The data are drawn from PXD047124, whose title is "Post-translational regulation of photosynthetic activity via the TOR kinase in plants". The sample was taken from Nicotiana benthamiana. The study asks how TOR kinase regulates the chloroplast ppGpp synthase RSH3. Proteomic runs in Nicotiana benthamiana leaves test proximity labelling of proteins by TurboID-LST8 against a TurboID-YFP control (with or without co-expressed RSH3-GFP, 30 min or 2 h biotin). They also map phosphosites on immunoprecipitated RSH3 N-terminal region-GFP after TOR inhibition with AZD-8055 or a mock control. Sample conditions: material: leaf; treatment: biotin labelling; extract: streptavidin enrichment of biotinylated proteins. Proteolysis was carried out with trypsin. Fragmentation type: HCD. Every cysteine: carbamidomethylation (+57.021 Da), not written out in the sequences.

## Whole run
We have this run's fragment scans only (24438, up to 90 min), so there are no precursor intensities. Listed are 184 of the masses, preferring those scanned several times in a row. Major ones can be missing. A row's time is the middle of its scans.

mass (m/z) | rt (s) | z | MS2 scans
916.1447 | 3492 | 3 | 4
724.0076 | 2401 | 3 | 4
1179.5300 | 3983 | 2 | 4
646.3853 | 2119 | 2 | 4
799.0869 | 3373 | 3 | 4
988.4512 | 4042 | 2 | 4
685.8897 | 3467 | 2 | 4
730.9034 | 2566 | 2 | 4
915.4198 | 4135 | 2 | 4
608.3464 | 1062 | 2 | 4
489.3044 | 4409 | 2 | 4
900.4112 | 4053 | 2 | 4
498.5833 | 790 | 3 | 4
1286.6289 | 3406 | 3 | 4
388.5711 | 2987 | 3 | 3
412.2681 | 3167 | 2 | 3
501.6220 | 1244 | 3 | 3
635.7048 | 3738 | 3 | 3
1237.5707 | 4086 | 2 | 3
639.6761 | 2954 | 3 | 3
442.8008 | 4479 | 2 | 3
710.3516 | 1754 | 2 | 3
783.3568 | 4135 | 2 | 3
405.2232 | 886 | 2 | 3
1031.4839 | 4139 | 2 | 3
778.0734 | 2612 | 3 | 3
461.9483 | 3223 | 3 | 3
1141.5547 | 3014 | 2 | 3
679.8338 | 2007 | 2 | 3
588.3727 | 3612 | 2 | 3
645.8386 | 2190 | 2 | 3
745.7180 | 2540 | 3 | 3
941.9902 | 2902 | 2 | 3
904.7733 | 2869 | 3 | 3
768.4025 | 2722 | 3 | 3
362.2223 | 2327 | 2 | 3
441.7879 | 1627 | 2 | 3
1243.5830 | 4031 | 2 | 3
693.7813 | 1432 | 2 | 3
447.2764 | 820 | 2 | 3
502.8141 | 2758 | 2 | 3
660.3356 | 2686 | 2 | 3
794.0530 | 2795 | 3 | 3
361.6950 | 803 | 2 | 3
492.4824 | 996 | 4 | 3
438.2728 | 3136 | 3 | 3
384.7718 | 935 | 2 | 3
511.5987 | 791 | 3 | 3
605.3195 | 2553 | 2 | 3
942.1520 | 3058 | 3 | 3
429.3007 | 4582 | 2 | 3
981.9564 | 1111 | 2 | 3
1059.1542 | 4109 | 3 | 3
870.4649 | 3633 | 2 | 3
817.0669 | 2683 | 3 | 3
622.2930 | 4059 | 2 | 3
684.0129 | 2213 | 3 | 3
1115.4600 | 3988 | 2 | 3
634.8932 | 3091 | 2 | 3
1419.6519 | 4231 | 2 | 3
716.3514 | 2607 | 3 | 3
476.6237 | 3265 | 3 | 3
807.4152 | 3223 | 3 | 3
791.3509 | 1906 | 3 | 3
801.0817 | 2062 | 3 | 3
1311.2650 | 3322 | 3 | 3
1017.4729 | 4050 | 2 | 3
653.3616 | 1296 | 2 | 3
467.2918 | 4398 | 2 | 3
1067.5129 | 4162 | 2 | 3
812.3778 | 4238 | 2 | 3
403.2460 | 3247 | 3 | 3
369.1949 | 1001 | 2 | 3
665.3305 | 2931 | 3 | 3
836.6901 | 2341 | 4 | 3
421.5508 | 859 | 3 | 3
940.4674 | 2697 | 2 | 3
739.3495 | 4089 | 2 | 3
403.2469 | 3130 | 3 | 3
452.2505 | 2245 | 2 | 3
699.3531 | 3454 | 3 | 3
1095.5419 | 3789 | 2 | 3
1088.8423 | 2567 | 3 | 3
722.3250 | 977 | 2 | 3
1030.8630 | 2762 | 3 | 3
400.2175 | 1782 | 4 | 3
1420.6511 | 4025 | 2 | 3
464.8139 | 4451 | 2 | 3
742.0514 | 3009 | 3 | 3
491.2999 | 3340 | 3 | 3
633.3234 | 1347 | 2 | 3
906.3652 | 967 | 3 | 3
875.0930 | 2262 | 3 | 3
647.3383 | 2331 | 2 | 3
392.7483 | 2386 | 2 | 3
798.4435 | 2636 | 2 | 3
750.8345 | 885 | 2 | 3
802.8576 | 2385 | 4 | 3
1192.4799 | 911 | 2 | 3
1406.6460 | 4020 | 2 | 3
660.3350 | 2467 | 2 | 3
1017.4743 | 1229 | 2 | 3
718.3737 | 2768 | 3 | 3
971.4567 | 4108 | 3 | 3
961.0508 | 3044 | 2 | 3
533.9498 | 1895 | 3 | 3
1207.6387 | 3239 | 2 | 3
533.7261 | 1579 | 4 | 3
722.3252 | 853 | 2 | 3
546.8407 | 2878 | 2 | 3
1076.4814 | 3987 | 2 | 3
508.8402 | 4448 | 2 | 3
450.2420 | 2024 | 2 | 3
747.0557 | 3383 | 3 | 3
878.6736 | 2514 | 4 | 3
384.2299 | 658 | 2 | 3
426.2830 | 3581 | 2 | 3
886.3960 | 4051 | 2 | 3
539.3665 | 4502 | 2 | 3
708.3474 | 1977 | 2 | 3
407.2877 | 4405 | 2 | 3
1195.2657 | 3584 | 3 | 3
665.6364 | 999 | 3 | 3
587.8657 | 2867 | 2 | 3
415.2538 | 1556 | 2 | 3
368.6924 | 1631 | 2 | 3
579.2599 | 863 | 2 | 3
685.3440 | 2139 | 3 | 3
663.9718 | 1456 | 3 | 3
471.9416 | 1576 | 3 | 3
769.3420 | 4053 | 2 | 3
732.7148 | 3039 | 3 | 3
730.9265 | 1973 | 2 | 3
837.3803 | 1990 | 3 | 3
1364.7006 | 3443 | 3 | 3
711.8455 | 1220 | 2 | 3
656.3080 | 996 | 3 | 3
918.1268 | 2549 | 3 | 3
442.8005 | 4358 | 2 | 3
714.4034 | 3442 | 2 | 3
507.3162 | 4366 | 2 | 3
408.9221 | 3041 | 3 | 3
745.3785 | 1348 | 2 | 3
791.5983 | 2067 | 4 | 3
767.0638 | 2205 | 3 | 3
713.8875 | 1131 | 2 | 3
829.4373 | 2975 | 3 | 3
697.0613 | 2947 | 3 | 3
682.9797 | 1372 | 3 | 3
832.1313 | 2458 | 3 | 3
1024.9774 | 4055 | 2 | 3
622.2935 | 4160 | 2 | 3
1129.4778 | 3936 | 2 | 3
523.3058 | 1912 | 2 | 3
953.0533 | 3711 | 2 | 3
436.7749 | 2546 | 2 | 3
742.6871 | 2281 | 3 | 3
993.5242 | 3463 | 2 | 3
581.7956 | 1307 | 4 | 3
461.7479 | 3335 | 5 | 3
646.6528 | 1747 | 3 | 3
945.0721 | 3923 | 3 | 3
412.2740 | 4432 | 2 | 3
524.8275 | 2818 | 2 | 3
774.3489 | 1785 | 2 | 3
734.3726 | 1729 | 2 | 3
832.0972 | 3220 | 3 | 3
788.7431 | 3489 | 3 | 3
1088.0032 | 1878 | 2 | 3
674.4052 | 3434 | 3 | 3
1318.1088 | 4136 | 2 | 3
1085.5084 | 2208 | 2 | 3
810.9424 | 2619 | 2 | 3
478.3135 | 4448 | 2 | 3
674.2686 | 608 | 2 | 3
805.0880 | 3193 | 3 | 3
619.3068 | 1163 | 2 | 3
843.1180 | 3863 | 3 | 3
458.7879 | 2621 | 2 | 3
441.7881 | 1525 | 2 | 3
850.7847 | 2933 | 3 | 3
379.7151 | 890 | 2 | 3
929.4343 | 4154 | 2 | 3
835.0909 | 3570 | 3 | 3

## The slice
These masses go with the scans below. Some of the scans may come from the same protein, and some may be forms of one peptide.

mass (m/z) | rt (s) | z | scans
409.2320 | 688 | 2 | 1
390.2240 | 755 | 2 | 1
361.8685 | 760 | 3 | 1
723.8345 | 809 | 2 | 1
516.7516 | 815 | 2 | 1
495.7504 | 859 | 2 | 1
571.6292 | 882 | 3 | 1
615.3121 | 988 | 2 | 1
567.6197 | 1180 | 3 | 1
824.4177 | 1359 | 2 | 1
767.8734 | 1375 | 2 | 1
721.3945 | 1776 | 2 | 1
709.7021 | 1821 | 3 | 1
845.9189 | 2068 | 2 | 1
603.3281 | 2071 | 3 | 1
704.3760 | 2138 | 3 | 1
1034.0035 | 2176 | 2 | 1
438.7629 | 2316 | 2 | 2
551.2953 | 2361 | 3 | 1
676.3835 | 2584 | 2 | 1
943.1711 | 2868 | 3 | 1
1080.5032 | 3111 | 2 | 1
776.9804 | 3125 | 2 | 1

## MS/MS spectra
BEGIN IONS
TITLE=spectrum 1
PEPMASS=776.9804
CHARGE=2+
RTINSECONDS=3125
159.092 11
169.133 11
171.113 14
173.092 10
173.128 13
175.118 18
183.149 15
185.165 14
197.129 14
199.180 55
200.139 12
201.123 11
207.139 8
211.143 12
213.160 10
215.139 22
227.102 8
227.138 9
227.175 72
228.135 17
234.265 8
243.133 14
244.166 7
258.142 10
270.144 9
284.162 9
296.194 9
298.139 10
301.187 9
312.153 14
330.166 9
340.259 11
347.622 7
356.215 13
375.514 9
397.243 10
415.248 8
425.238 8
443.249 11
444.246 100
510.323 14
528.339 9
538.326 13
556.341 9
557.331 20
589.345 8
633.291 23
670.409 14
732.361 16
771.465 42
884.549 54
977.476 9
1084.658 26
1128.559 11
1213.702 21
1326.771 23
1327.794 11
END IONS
Likeliest peptide: LLLESIITLLPAEK - 0.99
From: BTB/POZ domain-containing protein At1g67900 (LOC107826592, A0AC58U4M0, Nicotiana tabacum)
Peaks accounted for:
444.25: y4+
557.33: y5+
670.41: y6+
771.47: y7+
884.55: y8+
1084.66: y10+
1213.70: y11+
1326.77: y12+
227.18: b2+
340.26: b3+
556.34: b5+
258.14: y2-H2O+
330.17: y3-NH3+
538.33: b5-H2O+
199.18: a2+
528.34: a5+
173.13: internal SI-CO
183.15: internal LP-CO
197.13: internal IT-H2O
201.12: internal SI
211.14: internal LP
215.14: internal IT
243.13: internal LE
298.14: internal PAE
356.22: internal LLE
443.25: internal LLES

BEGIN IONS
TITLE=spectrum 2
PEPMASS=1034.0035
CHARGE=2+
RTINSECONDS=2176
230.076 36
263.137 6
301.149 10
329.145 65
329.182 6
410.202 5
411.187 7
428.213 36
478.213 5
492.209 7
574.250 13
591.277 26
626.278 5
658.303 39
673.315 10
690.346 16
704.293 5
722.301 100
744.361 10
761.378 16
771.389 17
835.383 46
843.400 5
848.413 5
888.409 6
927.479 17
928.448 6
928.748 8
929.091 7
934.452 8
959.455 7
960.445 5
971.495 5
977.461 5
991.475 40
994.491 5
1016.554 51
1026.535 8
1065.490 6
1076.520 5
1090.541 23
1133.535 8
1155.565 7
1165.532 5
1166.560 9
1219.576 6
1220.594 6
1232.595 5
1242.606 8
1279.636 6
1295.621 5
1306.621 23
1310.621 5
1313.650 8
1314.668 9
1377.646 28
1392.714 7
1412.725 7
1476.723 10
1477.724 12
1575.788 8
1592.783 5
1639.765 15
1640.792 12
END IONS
Likeliest peptide: DNVVYVASEVGVLPM[Oxidation]DESK - 0.99
From: glutamate synthase (ferredoxin) (LOC104241431, A0A1U7Y601, Nicotiana sylvestris)
Peaks accounted for:
478.21: y4+
722.30: y6+
835.38: y7+
934.45: y8+
991.48: y9+
1090.54: y10+
1219.58: y11+
1306.62: y12+
1377.65: y13+
1476.72: y14+
1639.77: y15+
230.08: b2+
329.15: b3+
428.21: b4+
591.28: b5+
690.35: b6+
761.38: b7+
848.41: b8+
977.46: b9+
1076.52: b10+
1133.54: b11+
658.30: y6-CH4SO+
704.29: y6-H2O+
771.39: y7-CH4SO+
927.48: y9-CH4SO+
1313.65: y13-CH4SO+
1412.73: y14-CH4SO+
1575.79: y15-CH4SO+
410.20: b4-H2O+
411.19: b4-NH3+
574.25: b5-NH3+
673.32: b6-NH3+
744.36: b7-NH3+
959.46: b9-H2O+
301.15: a3+
263.14: internal VY
1477.72: y14+ isotope

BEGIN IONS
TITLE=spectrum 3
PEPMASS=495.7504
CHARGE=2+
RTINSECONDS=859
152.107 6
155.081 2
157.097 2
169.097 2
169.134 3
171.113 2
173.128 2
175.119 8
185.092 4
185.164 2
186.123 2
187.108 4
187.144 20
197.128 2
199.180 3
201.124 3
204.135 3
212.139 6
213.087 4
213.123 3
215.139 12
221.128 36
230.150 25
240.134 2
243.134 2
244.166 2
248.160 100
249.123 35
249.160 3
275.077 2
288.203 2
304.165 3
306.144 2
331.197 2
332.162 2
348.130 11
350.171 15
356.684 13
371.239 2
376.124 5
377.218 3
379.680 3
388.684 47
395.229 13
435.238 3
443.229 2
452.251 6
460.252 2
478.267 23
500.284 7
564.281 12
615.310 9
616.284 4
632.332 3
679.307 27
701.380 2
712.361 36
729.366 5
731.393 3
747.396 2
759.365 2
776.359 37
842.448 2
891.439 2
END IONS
Likeliest peptide: LTPDEM[Oxidation]LR - 0.99
From: Uncharacterized protein LOC104240013 (LOC104240013, A0A1U7Y1J2, Nicotiana sylvestris)
Peaks accounted for:
175.12: y1+
288.20: y2+
435.24: y3+
564.28: y4+
679.31: y5+
776.36: y6+
388.68: y6++
215.14: b2+
371.24: y3-CH4SO+
500.28: y4-CH4SO+
615.31: y5-CH4SO+
712.36: y6-CH4SO+
356.68: y6-CH4SO++
379.68: y6-H2O++
197.13: b2-H2O+
187.14: a2+

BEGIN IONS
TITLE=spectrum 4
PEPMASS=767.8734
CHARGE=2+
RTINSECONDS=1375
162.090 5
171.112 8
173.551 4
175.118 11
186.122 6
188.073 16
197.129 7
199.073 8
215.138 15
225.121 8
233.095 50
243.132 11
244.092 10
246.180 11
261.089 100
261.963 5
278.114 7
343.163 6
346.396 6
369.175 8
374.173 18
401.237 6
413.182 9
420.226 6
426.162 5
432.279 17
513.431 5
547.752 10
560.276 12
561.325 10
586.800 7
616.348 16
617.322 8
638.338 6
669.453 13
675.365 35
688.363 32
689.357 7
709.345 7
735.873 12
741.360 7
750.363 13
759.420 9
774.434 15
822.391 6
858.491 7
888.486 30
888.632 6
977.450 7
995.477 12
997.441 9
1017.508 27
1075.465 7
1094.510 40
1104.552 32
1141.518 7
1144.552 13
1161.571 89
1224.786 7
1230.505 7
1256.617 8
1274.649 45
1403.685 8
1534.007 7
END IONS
Likeliest peptide: MELGSENVNESVVK - 0.99
From: Uncharacterized protein LOC104240013 (LOC104240013, A0A1U7Y1J2, Nicotiana sylvestris)
Peaks accounted for:
246.18: y2+
432.28: y4+
561.33: y5+
675.37: y6+
774.43: y7+
888.49: y8+
1017.51: y9+
1104.55: y10+
1161.57: y11+
1274.65: y12+
1403.69: y13+
261.09: b2+
374.17: b3+
1144.55: y11-NH3+
413.18: b4-H2O+
233.10: a2+
171.11: internal LG
215.14: internal EL-CO
225.12: internal EL-H2O
243.13: internal EL
244.09: internal EN
343.16: internal ENV

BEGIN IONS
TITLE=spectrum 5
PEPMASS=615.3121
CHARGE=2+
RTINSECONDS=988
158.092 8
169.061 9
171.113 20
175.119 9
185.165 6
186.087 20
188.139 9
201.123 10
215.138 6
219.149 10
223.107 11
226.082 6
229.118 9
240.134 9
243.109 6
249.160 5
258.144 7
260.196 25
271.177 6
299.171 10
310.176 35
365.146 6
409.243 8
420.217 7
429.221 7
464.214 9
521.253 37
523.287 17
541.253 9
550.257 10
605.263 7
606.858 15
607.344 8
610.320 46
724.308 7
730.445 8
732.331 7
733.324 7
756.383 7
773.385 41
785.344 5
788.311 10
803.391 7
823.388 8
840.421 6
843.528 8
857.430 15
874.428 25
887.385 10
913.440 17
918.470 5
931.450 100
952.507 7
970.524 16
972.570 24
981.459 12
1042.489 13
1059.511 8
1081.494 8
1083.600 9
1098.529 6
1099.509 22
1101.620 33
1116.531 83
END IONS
Likeliest peptide: IGQGTYSNVYK - 0.99
From: Probable serine/threonine-protein kinase At1g54610 (LOC104244586, A0A1U7YHP6, Nicotiana sylvestris)
Peaks accounted for:
310.18: y2+
409.24: y3+
523.29: y4+
610.32: y5+
773.39: y6+
874.43: y7+
931.45: y8+
1059.51: y9+
1116.53: y10+
171.11: b2+
299.17: b3+
913.44: y8-H2O+
1042.49: y9-NH3+
521.25: y9-H2O++
1098.53: y10-H2O+
1099.51: y10-NH3+
550.26: y10-NH3++
271.18: a3+
158.09: internal GQ-CO
186.09: internal GQ
243.11: internal GQG
365.15: internal YSN
464.21: internal YSNV
Likely also present: KEELQQTILK (2+, m/z 615.36): b2+ 258.14, y2+ 260.20, y6+ 730.45, y7+ 843.53, b7+ 857.43, b8+ 970.52, y8+ 972.57, b9+ 1083.60, y9+ 1101.62

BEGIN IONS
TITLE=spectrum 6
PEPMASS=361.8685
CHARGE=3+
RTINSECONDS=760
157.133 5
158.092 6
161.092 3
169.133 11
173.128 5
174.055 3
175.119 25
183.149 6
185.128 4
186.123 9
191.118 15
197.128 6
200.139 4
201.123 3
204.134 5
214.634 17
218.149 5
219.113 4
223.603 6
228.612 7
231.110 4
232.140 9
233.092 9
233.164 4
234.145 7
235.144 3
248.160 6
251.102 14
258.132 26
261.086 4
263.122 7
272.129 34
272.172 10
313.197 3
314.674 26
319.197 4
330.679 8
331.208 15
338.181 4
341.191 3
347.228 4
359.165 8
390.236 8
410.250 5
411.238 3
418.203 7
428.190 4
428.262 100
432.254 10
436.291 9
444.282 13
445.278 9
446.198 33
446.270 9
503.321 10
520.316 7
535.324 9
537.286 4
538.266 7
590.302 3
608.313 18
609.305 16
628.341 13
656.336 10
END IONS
Likeliest peptide: SDRSPIPVGR - 0.99
From: glutamate synthase (ferredoxin) (LOC104241431, A0A1U7Y601, Nicotiana sylvestris)
Peaks accounted for:
175.12: y1+
232.14: y2+
331.21: y3+
428.26: y4+
214.63: y4++
359.17: b3+
446.20: b4+
223.60: b4++
272.13: b5++
656.34: b6+
158.09: y1-NH3+
313.20: y3-H2O+
410.25: y4-H2O+
411.24: y4-NH3+
428.19: b4-H2O+
263.12: b5-H2O++
418.20: a4+
628.34: a6+
169.13: internal PV-CO
197.13: internal PV
341.19: internal RSP

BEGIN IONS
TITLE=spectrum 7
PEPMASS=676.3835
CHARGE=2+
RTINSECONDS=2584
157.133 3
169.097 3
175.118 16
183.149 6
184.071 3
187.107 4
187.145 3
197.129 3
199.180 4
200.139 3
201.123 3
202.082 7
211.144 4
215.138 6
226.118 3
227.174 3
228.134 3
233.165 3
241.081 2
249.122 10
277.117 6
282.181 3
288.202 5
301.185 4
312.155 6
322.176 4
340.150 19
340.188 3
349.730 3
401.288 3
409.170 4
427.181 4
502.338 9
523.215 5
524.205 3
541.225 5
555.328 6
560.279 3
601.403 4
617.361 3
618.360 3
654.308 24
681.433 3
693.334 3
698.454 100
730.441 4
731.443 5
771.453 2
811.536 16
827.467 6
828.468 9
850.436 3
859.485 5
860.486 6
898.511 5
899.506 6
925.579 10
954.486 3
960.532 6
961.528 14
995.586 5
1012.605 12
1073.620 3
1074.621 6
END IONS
Likeliest peptide: [Gln->pyro-Glu]-QEVSNLPVTLLR - 0.99
From: Uncharacterized protein LOC104235147 isoform X1 (LOC104235147, A0A1U7XJM7, Nicotiana sylvestris)
Peaks accounted for:
175.12: y1+
288.20: y2+
401.29: y3+
502.34: y4+
601.40: y5+
698.45: y6+
349.73: y6++
811.54: y7+
925.58: y8+
1012.61: y9+
241.08: b2+
340.15: b3+
427.18: b4+
541.23: b5+
654.31: b6+
850.44: b8+
681.43: y6-NH3+
995.59: y9-NH3+
409.17: b4-H2O+
523.22: b5-H2O+
312.16: a3+
169.10: internal VS-H2O
183.15: internal LP-CO
184.07: internal SN-H2O
187.11: internal VS
187.15: internal TL-CO
197.13: internal PV
199.18: internal LL-CO
200.14: internal NL-CO
201.12: internal VT
202.08: internal SN
211.14: internal LP
215.14: internal TL
227.17: internal LL
228.13: internal NL

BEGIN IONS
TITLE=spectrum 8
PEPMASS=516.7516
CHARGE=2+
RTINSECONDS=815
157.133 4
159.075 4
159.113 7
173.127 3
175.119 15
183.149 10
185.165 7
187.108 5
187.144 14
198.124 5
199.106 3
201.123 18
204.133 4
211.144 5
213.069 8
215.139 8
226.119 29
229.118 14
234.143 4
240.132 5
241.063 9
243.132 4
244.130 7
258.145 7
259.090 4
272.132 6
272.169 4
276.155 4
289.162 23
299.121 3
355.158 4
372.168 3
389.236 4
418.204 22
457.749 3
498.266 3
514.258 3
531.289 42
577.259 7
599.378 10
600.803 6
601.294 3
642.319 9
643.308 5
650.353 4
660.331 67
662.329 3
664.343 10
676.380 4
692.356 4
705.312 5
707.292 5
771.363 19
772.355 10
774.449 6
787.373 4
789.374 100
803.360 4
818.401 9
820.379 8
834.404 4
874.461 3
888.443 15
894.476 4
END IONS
Likeliest peptide: GSVEELENR - 0.99
From: ATPase GET3-like (LOC104216351, A0A1U7VRZ5, Nicotiana sylvestris)
Peaks accounted for:
175.12: y1+
289.16: y2+
418.20: y3+
531.29: y4+
660.33: y5+
789.37: y6+
888.44: y7+
244.13: b3+
272.13: y2-NH3+
514.26: y4-NH3+
642.32: y5-H2O+
643.31: y5-NH3+
771.36: y6-H2O+
226.12: b3-H2O+
355.16: b4-H2O+
159.11: internal SV-CO
187.11: internal SV
201.12: internal VE-CO
215.14: internal EL-CO
229.12: internal VE
243.13: internal EL
259.09: internal EE

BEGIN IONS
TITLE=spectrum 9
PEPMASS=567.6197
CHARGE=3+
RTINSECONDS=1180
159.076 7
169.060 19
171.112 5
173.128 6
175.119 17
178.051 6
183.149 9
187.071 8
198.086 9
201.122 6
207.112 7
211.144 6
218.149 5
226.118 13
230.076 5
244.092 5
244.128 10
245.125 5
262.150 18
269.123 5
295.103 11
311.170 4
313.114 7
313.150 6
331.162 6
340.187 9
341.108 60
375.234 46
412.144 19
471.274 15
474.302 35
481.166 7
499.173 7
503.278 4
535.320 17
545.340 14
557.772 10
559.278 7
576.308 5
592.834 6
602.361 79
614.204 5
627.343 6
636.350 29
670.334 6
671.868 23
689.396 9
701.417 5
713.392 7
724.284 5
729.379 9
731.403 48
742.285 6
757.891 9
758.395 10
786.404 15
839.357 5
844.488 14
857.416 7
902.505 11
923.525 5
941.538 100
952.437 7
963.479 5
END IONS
Likeliest peptide: EGGDASDKPLEGAVLSR - 0.99
From: non-specific serine/threonine protein kinase (LOC104244774, A0A1U7Y9E9, Nicotiana sylvestris)
Peaks accounted for:
175.12: y1+
262.15: y2+
375.23: y3+
474.30: y4+
545.34: y5+
602.36: y6+
731.40: y7+
844.49: y8+
941.54: y9+
471.27: y9++
535.32: y10++
592.83: y11++
636.35: y12++
671.87: y13++
729.38: y14++
757.89: y15++
786.40: y16++
187.07: b2+
244.09: b3+
245.13: y2-NH3+
713.39: y7-H2O+
923.53: y9-H2O+
627.34: y12-H2O++
169.06: b2-H2O+
341.11: b4-H2O+
412.14: b5-H2O+
499.17: b6-H2O+
614.20: b7-H2O+
839.36: b9-H2O+
952.44: b10-H2O+
159.08: a2+
171.11: internal AV
173.13: internal LS-CO
183.15: internal PL-CO
201.12: internal LS
211.14: internal PL
230.08: internal GGD
244.13: internal DK
313.15: internal SDK-H2O
331.16: internal SDK
340.19: internal PLE
758.40: y15++ isotope

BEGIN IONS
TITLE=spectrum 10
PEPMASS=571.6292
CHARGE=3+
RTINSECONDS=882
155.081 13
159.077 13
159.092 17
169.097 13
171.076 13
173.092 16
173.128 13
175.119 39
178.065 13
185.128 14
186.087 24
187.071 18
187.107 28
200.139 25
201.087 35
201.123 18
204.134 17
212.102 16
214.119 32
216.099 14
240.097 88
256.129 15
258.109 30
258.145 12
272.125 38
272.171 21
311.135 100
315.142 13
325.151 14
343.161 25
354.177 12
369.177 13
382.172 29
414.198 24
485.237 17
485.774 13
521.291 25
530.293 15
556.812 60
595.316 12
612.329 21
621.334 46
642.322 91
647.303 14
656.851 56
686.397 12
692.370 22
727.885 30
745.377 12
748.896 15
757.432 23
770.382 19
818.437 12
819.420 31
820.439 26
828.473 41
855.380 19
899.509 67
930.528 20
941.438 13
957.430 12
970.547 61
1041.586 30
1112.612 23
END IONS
Likeliest peptide: EQAAAEAAAAAARPTGAGK via the M+1 peak - 0.99
From: Uncharacterized protein LOC104240013 (LOC104240013, A0A1U7Y1J2, Nicotiana sylvestris)
Peaks accounted for:
204.13: y2+
530.29: y6+
686.40: y7+
757.43: y8+
828.47: y9+
899.51: y10+
970.55: y11+
485.77: y11++
1041.59: y12+
521.29: y12++
1112.61: y13+
556.81: y13++
621.33: y14++
656.85: y15++
692.37: y16++
727.89: y17++
258.11: b2+
187.11: y2-NH3+
258.15: y3-NH3+
612.33: y14-H2O++
240.10: b2-H2O+
311.14: b3-H2O+
382.17: b4-H2O+
159.08: internal TG
173.09: internal AE-CO
186.09: internal GAG
201.09: internal AE
214.12: internal AAA
256.13: internal PTG
272.13: internal AAE
343.16: internal AAAE

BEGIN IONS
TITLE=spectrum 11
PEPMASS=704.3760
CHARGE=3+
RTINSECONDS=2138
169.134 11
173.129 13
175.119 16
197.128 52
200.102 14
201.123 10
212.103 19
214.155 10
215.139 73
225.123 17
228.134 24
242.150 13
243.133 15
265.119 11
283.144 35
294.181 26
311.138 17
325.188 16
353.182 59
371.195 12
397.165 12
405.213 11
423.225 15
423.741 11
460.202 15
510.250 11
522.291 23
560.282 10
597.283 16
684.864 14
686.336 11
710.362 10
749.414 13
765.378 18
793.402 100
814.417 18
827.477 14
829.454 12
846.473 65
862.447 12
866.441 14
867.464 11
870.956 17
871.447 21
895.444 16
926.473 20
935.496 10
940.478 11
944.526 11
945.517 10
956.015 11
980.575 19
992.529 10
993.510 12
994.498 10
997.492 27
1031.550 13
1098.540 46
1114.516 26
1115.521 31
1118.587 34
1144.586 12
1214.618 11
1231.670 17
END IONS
Likeliest peptide: EIQIMQHLSGQPNIVEFK - 0.90
From: non-specific serine/threonine protein kinase (LOC104244774, A0A1U7Y9E9, Nicotiana sylvestris)
Peaks accounted for:
294.18: y2+
423.23: y3+
522.29: y4+
749.41: y6+
846.47: y7+
423.74: y7++
1031.55: y9+
1118.59: y10+
1231.67: y11+
684.86: y12++
814.42: y14++
870.96: y15++
243.13: b2+
371.20: b3+
993.51: b8+
405.21: y3-H2O+
829.45: y7-NH3+
862.45: y15-NH3++
926.47: y16-NH3++
225.12: b2-H2O+
353.18: b3-H2O+
560.28: b10-H2O++
215.14: a2+
173.13: internal LS-CO
201.12: internal LS
212.10: internal PN
214.16: internal IQ-CO
228.13: internal NI
242.15: internal IQ
325.19: internal PNI
397.17: internal MQH
510.25: internal IMQH

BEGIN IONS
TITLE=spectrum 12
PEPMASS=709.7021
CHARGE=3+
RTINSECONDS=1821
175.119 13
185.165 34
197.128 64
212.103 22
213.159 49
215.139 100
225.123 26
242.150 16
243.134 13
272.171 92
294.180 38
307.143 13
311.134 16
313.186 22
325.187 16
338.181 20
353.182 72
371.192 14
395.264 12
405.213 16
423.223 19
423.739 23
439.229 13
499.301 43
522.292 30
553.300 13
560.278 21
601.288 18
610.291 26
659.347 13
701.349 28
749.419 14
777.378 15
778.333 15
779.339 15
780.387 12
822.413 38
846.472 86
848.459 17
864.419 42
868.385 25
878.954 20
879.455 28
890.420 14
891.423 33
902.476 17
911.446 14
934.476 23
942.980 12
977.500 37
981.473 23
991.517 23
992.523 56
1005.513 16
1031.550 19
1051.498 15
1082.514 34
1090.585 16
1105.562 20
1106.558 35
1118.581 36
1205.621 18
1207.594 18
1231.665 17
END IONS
Against scan 11, the neutral mass is about 15.98 Da heavier. The peaks in common include scan 11's y3+, y4+, y6+, y7+, y7++, y9+, y10+ and y11+. Moved by the same mass, divided by the ion's charge: scan 11's y14++ to 822.41, y15++ to 878.95.
Likeliest peptide: EIQIM[Oxidation]QHLSGQPNIVEFK - 0.99
From: non-specific serine/threonine protein kinase (LOC104244774, A0A1U7Y9E9, Nicotiana sylvestris)
Peaks accounted for:
294.18: y2+
423.22: y3+
522.29: y4+
749.42: y6+
846.47: y7+
423.74: y7++
1031.55: y9+
1118.58: y10+
1231.67: y11+
822.41: y14++
878.95: y15++
942.98: y16++
243.13: b2+
371.19: b3+
405.21: y3-H2O+
934.48: y16-NH3++
225.12: b2-H2O+
353.18: b3-H2O+
215.14: a2+
325.19: internal PNI
553.30: internal PNIVE
879.46: y15++ isotope
Likely also present: SLHTLFGDELCK (2+, m/z 710.35): y2+ 307.14, b3+ 338.18, b4+ 439.23, y7+ 868.39, y8+ 981.47, y9+ 1082.51

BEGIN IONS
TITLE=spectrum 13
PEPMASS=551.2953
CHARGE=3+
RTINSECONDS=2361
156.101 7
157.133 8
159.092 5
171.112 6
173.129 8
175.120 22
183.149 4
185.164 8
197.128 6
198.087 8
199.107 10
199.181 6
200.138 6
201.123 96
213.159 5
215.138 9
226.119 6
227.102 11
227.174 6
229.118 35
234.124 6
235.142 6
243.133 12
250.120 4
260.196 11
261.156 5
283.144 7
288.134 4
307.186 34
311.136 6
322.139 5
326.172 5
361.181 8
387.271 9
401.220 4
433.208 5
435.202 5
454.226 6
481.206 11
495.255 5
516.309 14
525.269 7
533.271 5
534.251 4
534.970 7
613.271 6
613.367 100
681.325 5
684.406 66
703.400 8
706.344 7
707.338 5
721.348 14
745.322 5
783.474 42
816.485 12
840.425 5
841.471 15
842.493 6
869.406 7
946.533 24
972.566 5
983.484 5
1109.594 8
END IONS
Likeliest peptide: DIVGSAYYVAPEVLR - 0.95; or DLVGSAYYVAPEVLR - 0.05
Leucine and isoleucine cannot be told apart here.
From: non-specific serine/threonine protein kinase (LOC104244774, A0A1U7Y9E9, Nicotiana sylvestris)
Fragments explained for the leading candidate:
175.12: y1+
387.27: y3+
516.31: y4+
613.37: y5+
307.19: y5++
684.41: y6+
783.47: y7+
946.53: y8+
1109.59: y9+
229.12: b2+
706.34: b7+
869.41: b8+
454.23: b5-H2O+
525.27: b6-H2O+
201.12: a2+
171.11: internal VA
185.16: internal IV-CO
199.11: internal PE-CO
213.16: internal IV
227.10: internal PE
322.14: internal SAY
326.17: internal PEV

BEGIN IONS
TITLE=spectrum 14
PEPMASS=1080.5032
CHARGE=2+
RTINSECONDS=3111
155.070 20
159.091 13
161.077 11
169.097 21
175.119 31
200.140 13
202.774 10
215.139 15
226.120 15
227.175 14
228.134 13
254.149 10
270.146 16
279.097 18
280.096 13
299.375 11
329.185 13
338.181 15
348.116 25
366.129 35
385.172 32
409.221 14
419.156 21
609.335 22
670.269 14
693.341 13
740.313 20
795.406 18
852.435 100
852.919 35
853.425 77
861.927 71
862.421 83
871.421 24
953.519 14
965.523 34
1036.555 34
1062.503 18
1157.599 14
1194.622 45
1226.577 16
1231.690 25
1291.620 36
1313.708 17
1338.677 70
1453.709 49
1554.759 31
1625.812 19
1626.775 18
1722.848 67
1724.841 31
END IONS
Likeliest peptide: not identified

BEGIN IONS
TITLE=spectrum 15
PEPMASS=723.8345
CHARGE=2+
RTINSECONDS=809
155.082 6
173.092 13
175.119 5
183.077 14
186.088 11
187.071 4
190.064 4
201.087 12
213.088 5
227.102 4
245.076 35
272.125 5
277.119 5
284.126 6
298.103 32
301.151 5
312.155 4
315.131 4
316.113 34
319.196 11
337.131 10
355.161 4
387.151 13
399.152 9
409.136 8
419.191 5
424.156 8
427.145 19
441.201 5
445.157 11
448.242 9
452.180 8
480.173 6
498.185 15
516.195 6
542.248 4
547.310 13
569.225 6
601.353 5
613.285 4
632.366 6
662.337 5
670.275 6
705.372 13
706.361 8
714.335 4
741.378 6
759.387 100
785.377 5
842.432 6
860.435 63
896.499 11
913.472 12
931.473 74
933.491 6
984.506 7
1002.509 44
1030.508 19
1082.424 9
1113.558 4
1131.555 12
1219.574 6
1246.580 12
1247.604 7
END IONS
Likeliest peptide: EADEAATPDVETAK - 0.99
From: H/ACA ribonucleoprotein complex subunit 4-like (LOC107814582, A0A1S4C2X0, Nicotiana tabacum)
Peaks accounted for:
319.20: y3+
448.24: y4+
547.31: y5+
662.34: y6+
759.39: y7+
860.44: y8+
931.47: y9+
1002.51: y10+
1131.56: y11+
1246.58: y12+
201.09: b2+
316.11: b3+
445.16: b4+
516.20: b5+
741.38: y7-H2O+
842.43: y8-H2O+
913.47: y9-H2O+
984.51: y10-H2O+
183.08: b2-H2O+
298.10: b3-H2O+
427.15: b4-H2O+
498.19: b5-H2O+
569.23: b6-H2O+
670.28: b7-H2O+
173.09: a2+
187.07: internal AD
213.09: internal PD
245.08: internal DE
272.13: internal EAA
312.16: internal PDV
387.15: internal ADEA
441.20: internal PDVE
542.25: internal PDVET
613.29: internal PDVETA

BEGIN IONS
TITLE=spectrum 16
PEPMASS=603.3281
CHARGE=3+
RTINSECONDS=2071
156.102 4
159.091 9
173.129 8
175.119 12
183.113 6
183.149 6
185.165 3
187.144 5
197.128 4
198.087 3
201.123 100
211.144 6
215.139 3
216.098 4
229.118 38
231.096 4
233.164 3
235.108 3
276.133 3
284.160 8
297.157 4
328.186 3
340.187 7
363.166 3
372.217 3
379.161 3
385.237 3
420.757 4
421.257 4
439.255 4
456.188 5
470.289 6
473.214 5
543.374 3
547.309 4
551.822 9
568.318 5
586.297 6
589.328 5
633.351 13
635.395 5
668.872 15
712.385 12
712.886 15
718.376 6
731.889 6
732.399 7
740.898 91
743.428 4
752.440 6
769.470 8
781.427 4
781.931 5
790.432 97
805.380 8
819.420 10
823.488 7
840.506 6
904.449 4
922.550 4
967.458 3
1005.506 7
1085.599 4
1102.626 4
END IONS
Against scan 13, this peptide measures about 156.10 Da heavier. Recurring here: scan 13's b2+ and y1+. Moved by the same mass, divided by the ion's charge: scan 13's y3+ to 543.37 (y4+ here), y5+ to 769.47 (y6+ here), y5++ to 385.24 (y6++ here), y6+ to 840.51 (y7+ here), y8+ to 1102.63 (y9+ here).
Likeliest peptide: DIVGSAYYVAPEVLRR - 0.95; or DLVGSAYYVAPEVLRR - 0.05
Leucine and isoleucine cannot be told apart here.
From: non-specific serine/threonine protein kinase (LOC104244774, A0A1U7Y9E9, Nicotiana sylvestris)
Fragments explained for the leading candidate:
175.12: y1+
543.37: y4+
769.47: y6+
385.24: y6++
840.51: y7+
420.76: y7++
470.29: y8++
1102.63: y9+
551.82: y9++
633.35: y10++
668.87: y11++
712.39: y12++
740.90: y13++
790.43: y14++
229.12: b2+
328.19: b3+
752.44: y6-NH3+
922.55: y8-NH3+
1085.60: y9-NH3+
731.89: y13-H2O++
781.43: y14-H2O++
201.12: a2+
198.09: internal GSA-H2O
216.10: internal GSA
235.11: internal AY
379.16: internal GSAY
439.26: internal PEVL
712.89: y12++ isotope
781.93: y14-H2O++ isotope

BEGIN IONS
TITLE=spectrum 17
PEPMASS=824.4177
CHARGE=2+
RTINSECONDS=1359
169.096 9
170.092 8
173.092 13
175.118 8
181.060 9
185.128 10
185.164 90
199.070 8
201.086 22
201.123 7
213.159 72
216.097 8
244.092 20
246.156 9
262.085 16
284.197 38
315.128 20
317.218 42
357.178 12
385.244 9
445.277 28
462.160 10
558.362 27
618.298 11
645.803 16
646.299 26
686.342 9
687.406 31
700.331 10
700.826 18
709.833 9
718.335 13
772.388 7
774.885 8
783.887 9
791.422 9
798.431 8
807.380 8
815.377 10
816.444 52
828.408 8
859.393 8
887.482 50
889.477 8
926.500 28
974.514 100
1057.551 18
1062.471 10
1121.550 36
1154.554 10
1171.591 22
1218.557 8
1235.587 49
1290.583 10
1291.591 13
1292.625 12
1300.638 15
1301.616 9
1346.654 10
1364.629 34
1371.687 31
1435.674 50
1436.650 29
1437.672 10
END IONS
Likeliest peptide: VIAENM[Oxidation]SAEEIQGLK - 0.99
From: a variant or close relative of non-specific serine/threonine protein kinase (LOC104244774, A0A1U7Y9E9, Nicotiana sylvestris)
Peaks accounted for:
317.22: y3+
445.28: y4+
558.36: y5+
687.41: y6+
816.44: y7+
887.48: y8+
974.51: y9+
1121.55: y10+
1235.59: y11+
618.30: y11++
1364.63: y12+
1435.67: y13+
718.34: y13++
774.89: y14++
213.16: b2+
284.20: b3+
798.43: y7-H2O+
1057.55: y10-CH4SO+
1171.59: y11-CH4SO+
1218.56: y11-NH3+
1300.64: y12-CH4SO+
686.34: y13-CH4SO++
709.83: y13-NH3++
185.16: a2+
173.09: internal AE-CO
185.13: internal IA
201.09: internal AE
216.10: internal EN-CO
244.09: internal EN
262.09: internal NM[Oxidation]
315.13: internal AEN

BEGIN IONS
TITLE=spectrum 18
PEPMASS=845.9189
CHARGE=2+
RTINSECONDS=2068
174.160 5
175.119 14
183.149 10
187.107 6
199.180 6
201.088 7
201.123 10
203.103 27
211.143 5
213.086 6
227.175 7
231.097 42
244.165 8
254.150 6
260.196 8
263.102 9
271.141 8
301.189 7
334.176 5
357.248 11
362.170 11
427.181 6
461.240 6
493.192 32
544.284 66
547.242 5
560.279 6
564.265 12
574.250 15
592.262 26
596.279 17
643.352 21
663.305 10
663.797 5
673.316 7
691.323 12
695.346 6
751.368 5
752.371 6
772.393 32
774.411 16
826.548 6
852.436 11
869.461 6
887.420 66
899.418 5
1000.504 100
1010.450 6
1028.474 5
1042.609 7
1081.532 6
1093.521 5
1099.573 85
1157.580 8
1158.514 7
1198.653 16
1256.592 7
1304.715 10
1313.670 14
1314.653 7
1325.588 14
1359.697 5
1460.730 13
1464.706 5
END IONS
Likeliest peptide: TEFDVVIDEVPSNAR - 0.99
From: Large ribosomal subunit protein bL12c (P36688, Nicotiana sylvestris) (or a close relative)
Peaks accounted for:
175.12: y1+
544.28: y5+
643.35: y6+
772.39: y7+
887.42: y8+
1000.50: y9+
1099.57: y10+
1313.67: y12+
1460.73: y13+
231.10: b2+
493.19: b4+
592.26: b5+
691.32: b6+
213.09: b2-H2O+
574.25: b5-H2O+
673.32: b6-H2O+
203.10: a2+
564.27: a5+
263.10: internal FD
362.17: internal FDV
461.24: internal FDVV

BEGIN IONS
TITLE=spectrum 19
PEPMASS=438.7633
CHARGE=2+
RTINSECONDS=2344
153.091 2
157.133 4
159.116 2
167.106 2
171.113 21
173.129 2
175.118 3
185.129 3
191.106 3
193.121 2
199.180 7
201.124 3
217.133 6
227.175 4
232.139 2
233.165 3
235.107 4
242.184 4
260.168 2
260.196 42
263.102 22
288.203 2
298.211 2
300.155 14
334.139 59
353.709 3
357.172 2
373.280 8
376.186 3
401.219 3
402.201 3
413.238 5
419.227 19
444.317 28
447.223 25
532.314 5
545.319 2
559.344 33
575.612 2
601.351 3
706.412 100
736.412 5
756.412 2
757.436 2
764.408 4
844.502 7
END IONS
Likeliest peptide: GIFDAILK - 0.98
From: non-specific serine/threonine protein kinase (LOC104244774, A0A1U7Y9E9, Nicotiana sylvestris)
Peaks accounted for:
260.20: y2+
373.28: y3+
444.32: y4+
559.34: y5+
706.41: y6+
353.71: y6++
171.11: b2+
242.18: y2-H2O+
157.13: internal AI-CO
185.13: internal AI
199.18: internal IL-CO
227.18: internal IL
235.11: internal FD-CO
263.10: internal FD
298.21: internal AIL
300.16: internal DAI
334.14: internal FDA
376.19: internal IFD
413.24: internal DAIL
447.22: internal IFDA

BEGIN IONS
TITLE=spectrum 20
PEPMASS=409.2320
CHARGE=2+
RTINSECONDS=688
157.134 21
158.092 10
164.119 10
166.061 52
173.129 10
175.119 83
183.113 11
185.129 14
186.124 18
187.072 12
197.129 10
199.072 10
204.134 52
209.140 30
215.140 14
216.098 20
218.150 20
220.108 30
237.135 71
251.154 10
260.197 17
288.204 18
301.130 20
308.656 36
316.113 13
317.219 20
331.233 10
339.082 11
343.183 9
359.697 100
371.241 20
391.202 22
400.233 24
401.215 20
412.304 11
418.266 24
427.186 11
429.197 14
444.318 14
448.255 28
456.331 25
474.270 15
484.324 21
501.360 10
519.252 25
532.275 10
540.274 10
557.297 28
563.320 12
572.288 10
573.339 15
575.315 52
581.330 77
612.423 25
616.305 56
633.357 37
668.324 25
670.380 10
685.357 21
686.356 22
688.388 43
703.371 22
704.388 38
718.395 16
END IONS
Likeliest peptide: VHYTLGK - 0.98
From: non-specific serine/threonine protein kinase (LOC104244774, A0A1U7Y9E9, Nicotiana sylvestris)
Peaks accounted for:
204.13: y2+
317.22: y3+
418.27: y4+
581.33: y5+
718.40: y6+
359.70: y6++
237.14: b2+
186.12: y2-H2O+
563.32: y5-H2O+
209.14: a2+

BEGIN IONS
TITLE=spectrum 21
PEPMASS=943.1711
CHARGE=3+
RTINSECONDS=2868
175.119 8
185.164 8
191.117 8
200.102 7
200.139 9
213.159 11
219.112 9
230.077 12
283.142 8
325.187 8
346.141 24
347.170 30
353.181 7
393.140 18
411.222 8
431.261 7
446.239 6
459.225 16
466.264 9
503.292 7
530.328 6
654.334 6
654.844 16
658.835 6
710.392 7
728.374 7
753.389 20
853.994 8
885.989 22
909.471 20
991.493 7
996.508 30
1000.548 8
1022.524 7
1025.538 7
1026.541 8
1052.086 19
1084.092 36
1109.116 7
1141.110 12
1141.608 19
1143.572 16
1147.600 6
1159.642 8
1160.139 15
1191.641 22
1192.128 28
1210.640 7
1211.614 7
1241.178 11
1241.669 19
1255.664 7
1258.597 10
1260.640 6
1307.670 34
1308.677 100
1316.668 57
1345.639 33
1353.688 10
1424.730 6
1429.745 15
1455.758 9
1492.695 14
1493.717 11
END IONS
Likeliest peptide: FAQVTNPAIDPLREGLVM[Oxidation]SLEVNLGK - 0.90
From: glutamate synthase (ferredoxin) (LOC104241431, A0A1U7Y601, Nicotiana sylvestris)
Peaks accounted for:
431.26: y4+
530.33: y5+
885.99: y16++
1084.09: y20++
1141.11: y21++
1191.64: y22++
1241.18: y23++
219.11: b2+
347.17: b3+
446.24: b4+
853.99: y16-CH4SO++
1052.09: y20-CH4SO++
1109.12: y21-CH4SO++
1159.64: y22-CH4SO++
191.12: a2+
1141.61: y21++ isotope
1160.14: y22-CH4SO++ isotope
1241.67: y23++ isotope

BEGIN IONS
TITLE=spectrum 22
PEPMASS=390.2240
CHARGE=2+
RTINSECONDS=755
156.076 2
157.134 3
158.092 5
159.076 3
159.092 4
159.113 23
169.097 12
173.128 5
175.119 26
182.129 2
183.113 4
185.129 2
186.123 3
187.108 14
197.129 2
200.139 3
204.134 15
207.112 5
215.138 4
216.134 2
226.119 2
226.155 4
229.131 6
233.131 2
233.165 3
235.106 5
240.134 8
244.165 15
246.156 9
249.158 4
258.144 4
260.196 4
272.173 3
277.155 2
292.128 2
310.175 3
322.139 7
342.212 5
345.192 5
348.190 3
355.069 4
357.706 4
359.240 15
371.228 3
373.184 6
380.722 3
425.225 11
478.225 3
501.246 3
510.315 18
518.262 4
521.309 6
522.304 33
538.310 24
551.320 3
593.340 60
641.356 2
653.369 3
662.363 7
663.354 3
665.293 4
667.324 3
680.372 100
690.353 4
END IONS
Likeliest peptide: VSAYIAR - 0.99
From: glutamate synthase (ferredoxin) (LOC104241431, A0A1U7Y601, Nicotiana sylvestris)
Peaks accounted for:
175.12: y1+
246.16: y2+
359.24: y3+
522.30: y4+
593.34: y5+
680.37: y6+
187.11: b2+
258.14: b3+
158.09: y1-NH3+
229.13: y2-NH3+
342.21: y3-NH3+
662.36: y6-H2O+
169.10: b2-H2O+
240.13: b3-H2O+
159.11: a2+
157.13: internal IA-CO
159.08: internal SA
185.13: internal IA
207.11: internal AY-CO
235.11: internal AY
249.16: internal YI-CO
277.16: internal YI
322.14: internal SAY
348.19: internal AYI

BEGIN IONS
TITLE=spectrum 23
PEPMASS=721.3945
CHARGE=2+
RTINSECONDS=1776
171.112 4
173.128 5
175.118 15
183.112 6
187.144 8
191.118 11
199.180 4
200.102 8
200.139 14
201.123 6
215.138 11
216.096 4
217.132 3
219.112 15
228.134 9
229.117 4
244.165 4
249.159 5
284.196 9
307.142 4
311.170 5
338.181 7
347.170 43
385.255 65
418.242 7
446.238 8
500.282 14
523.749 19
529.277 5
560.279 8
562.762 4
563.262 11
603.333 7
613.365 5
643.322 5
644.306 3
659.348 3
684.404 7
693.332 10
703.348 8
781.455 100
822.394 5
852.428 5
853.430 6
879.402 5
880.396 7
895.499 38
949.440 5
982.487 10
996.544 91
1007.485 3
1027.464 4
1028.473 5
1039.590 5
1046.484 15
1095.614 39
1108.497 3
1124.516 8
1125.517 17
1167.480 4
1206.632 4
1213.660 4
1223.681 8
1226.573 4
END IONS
Against scan 21, this peptide measures about 1385.72 Da lighter. The peaks in common include scan 21's b2+, b3+ and b4+.
Likeliest peptide: FAQVTNPAIDPLR - 0.99
From: glutamate synthase (ferredoxin) (LOC104241431, A0A1U7Y601, Nicotiana sylvestris)
Peaks accounted for:
175.12: y1+
385.26: y3+
500.28: y4+
613.37: y5+
684.40: y6+
781.46: y7+
895.50: y8+
996.54: y9+
1095.61: y10+
1223.68: y11+
219.11: b2+
347.17: b3+
446.24: b4+
603.33: y11-H2O++
529.28: b5-H2O+
643.32: b6-H2O+
644.31: b6-NH3+
191.12: a2+
418.24: a4+
173.13: internal VT-CO
183.11: internal VT-H2O
200.10: internal AQ
200.14: internal QV-CO
201.12: internal VT
216.10: internal TN
228.13: internal QV
229.12: internal ID

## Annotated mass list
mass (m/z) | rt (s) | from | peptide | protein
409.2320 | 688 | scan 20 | VHYTLGK | non-specific serine/threonine protein kinase (A0A1U7Y9E9)
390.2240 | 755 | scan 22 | VSAYIAR | glutamate synthase (ferredoxin) (A0A1U7Y601)
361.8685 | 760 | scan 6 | SDRSPIPVGR | glutamate synthase (ferredoxin) (A0A1U7Y601)
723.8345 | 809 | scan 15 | EADEAATPDVETAK | H/ACA ribonucleoprotein complex subunit 4-like (A0A1S4C2X0)
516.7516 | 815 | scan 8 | GSVEELENR | ATPase GET3-like (A0A1U7VRZ5)
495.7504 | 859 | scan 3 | LTPDEM[Oxidation]LR | Uncharacterized protein LOC104240013 (A0A1U7Y1J2)
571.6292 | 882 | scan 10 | EQAAAEAAAAAARPTGAGK via the M+1 peak | Uncharacterized protein LOC104240013 (A0A1U7Y1J2)
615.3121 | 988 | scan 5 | IGQGTYSNVYK | Probable serine/threonine-protein kinase At1g54610 (A0A1U7YHP6)
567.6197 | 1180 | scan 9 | EGGDASDKPLEGAVLSR | non-specific serine/threonine protein kinase (A0A1U7Y9E9)
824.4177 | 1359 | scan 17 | VIAENM[Oxidation]SAEEIQGLK | a variant or close relative of non-specific serine/threonine protein kinase (A0A1U7Y9E9)
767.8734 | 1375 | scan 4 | MELGSENVNESVVK | Uncharacterized protein LOC104240013 (A0A1U7Y1J2)
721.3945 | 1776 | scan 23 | FAQVTNPAIDPLR | glutamate synthase (ferredoxin) (A0A1U7Y601)
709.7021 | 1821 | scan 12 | EIQIM[Oxidation]QHLSGQPNIVEFK | non-specific serine/threonine protein kinase (A0A1U7Y9E9)
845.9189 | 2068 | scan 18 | TEFDVVIDEVPSNAR | Large ribosomal subunit protein bL12c (P36688) (or a close relative)
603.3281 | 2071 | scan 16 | DIVGSAYYVAPEVLRR | non-specific serine/threonine protein kinase (A0A1U7Y9E9)
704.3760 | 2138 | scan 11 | EIQIMQHLSGQPNIVEFK | non-specific serine/threonine protein kinase (A0A1U7Y9E9)
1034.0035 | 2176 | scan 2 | DNVVYVASEVGVLPM[Oxidation]DESK | glutamate synthase (ferredoxin) (A0A1U7Y601)
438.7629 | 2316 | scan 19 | GIFDAILK | non-specific serine/threonine protein kinase (A0A1U7Y9E9)
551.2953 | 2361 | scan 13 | DIVGSAYYVAPEVLR | non-specific serine/threonine protein kinase (A0A1U7Y9E9)
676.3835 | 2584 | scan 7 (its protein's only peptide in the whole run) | [Gln->pyro-Glu]-QEVSNLPVTLLR | Uncharacterized protein LOC104235147 isoform X1 (A0A1U7XJM7) (rests on one peptide)
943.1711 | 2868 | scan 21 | FAQVTNPAIDPLREGLVM[Oxidation]SLEVNLGK | glutamate synthase (ferredoxin) (A0A1U7Y601)
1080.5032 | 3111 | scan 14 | unknown | -
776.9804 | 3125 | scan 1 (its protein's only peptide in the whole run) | LLLESIITLLPAEK | BTB/POZ domain-containing protein At1g67900 (A0AC58U4M0) (rests on one peptide)

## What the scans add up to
- Scans 2, 6, 21, 22 and 23: 5 peptides of glutamate synthase (ferredoxin) (LOC104241431, A0A1U7Y601, Nicotiana sylvestris). These scans cover residues 467-485, 606-631, 949-958 and 1082-1088 of its 1625 residues.
- Scans 3, 4 and 10: 3 peptides of Uncharacterized protein LOC104240013 (LOC104240013, A0A1U7Y1J2, Nicotiana sylvestris). These scans cover residues 25-43, 90-97 and 275-288 of its 632 residues.
- Scans 9, 11, 12, 13, 16, 17, 19 and 20: 7 peptides of non-specific serine/threonine protein kinase (LOC104244774, A0A1U7Y9E9, Nicotiana sylvestris) or of its close relatives.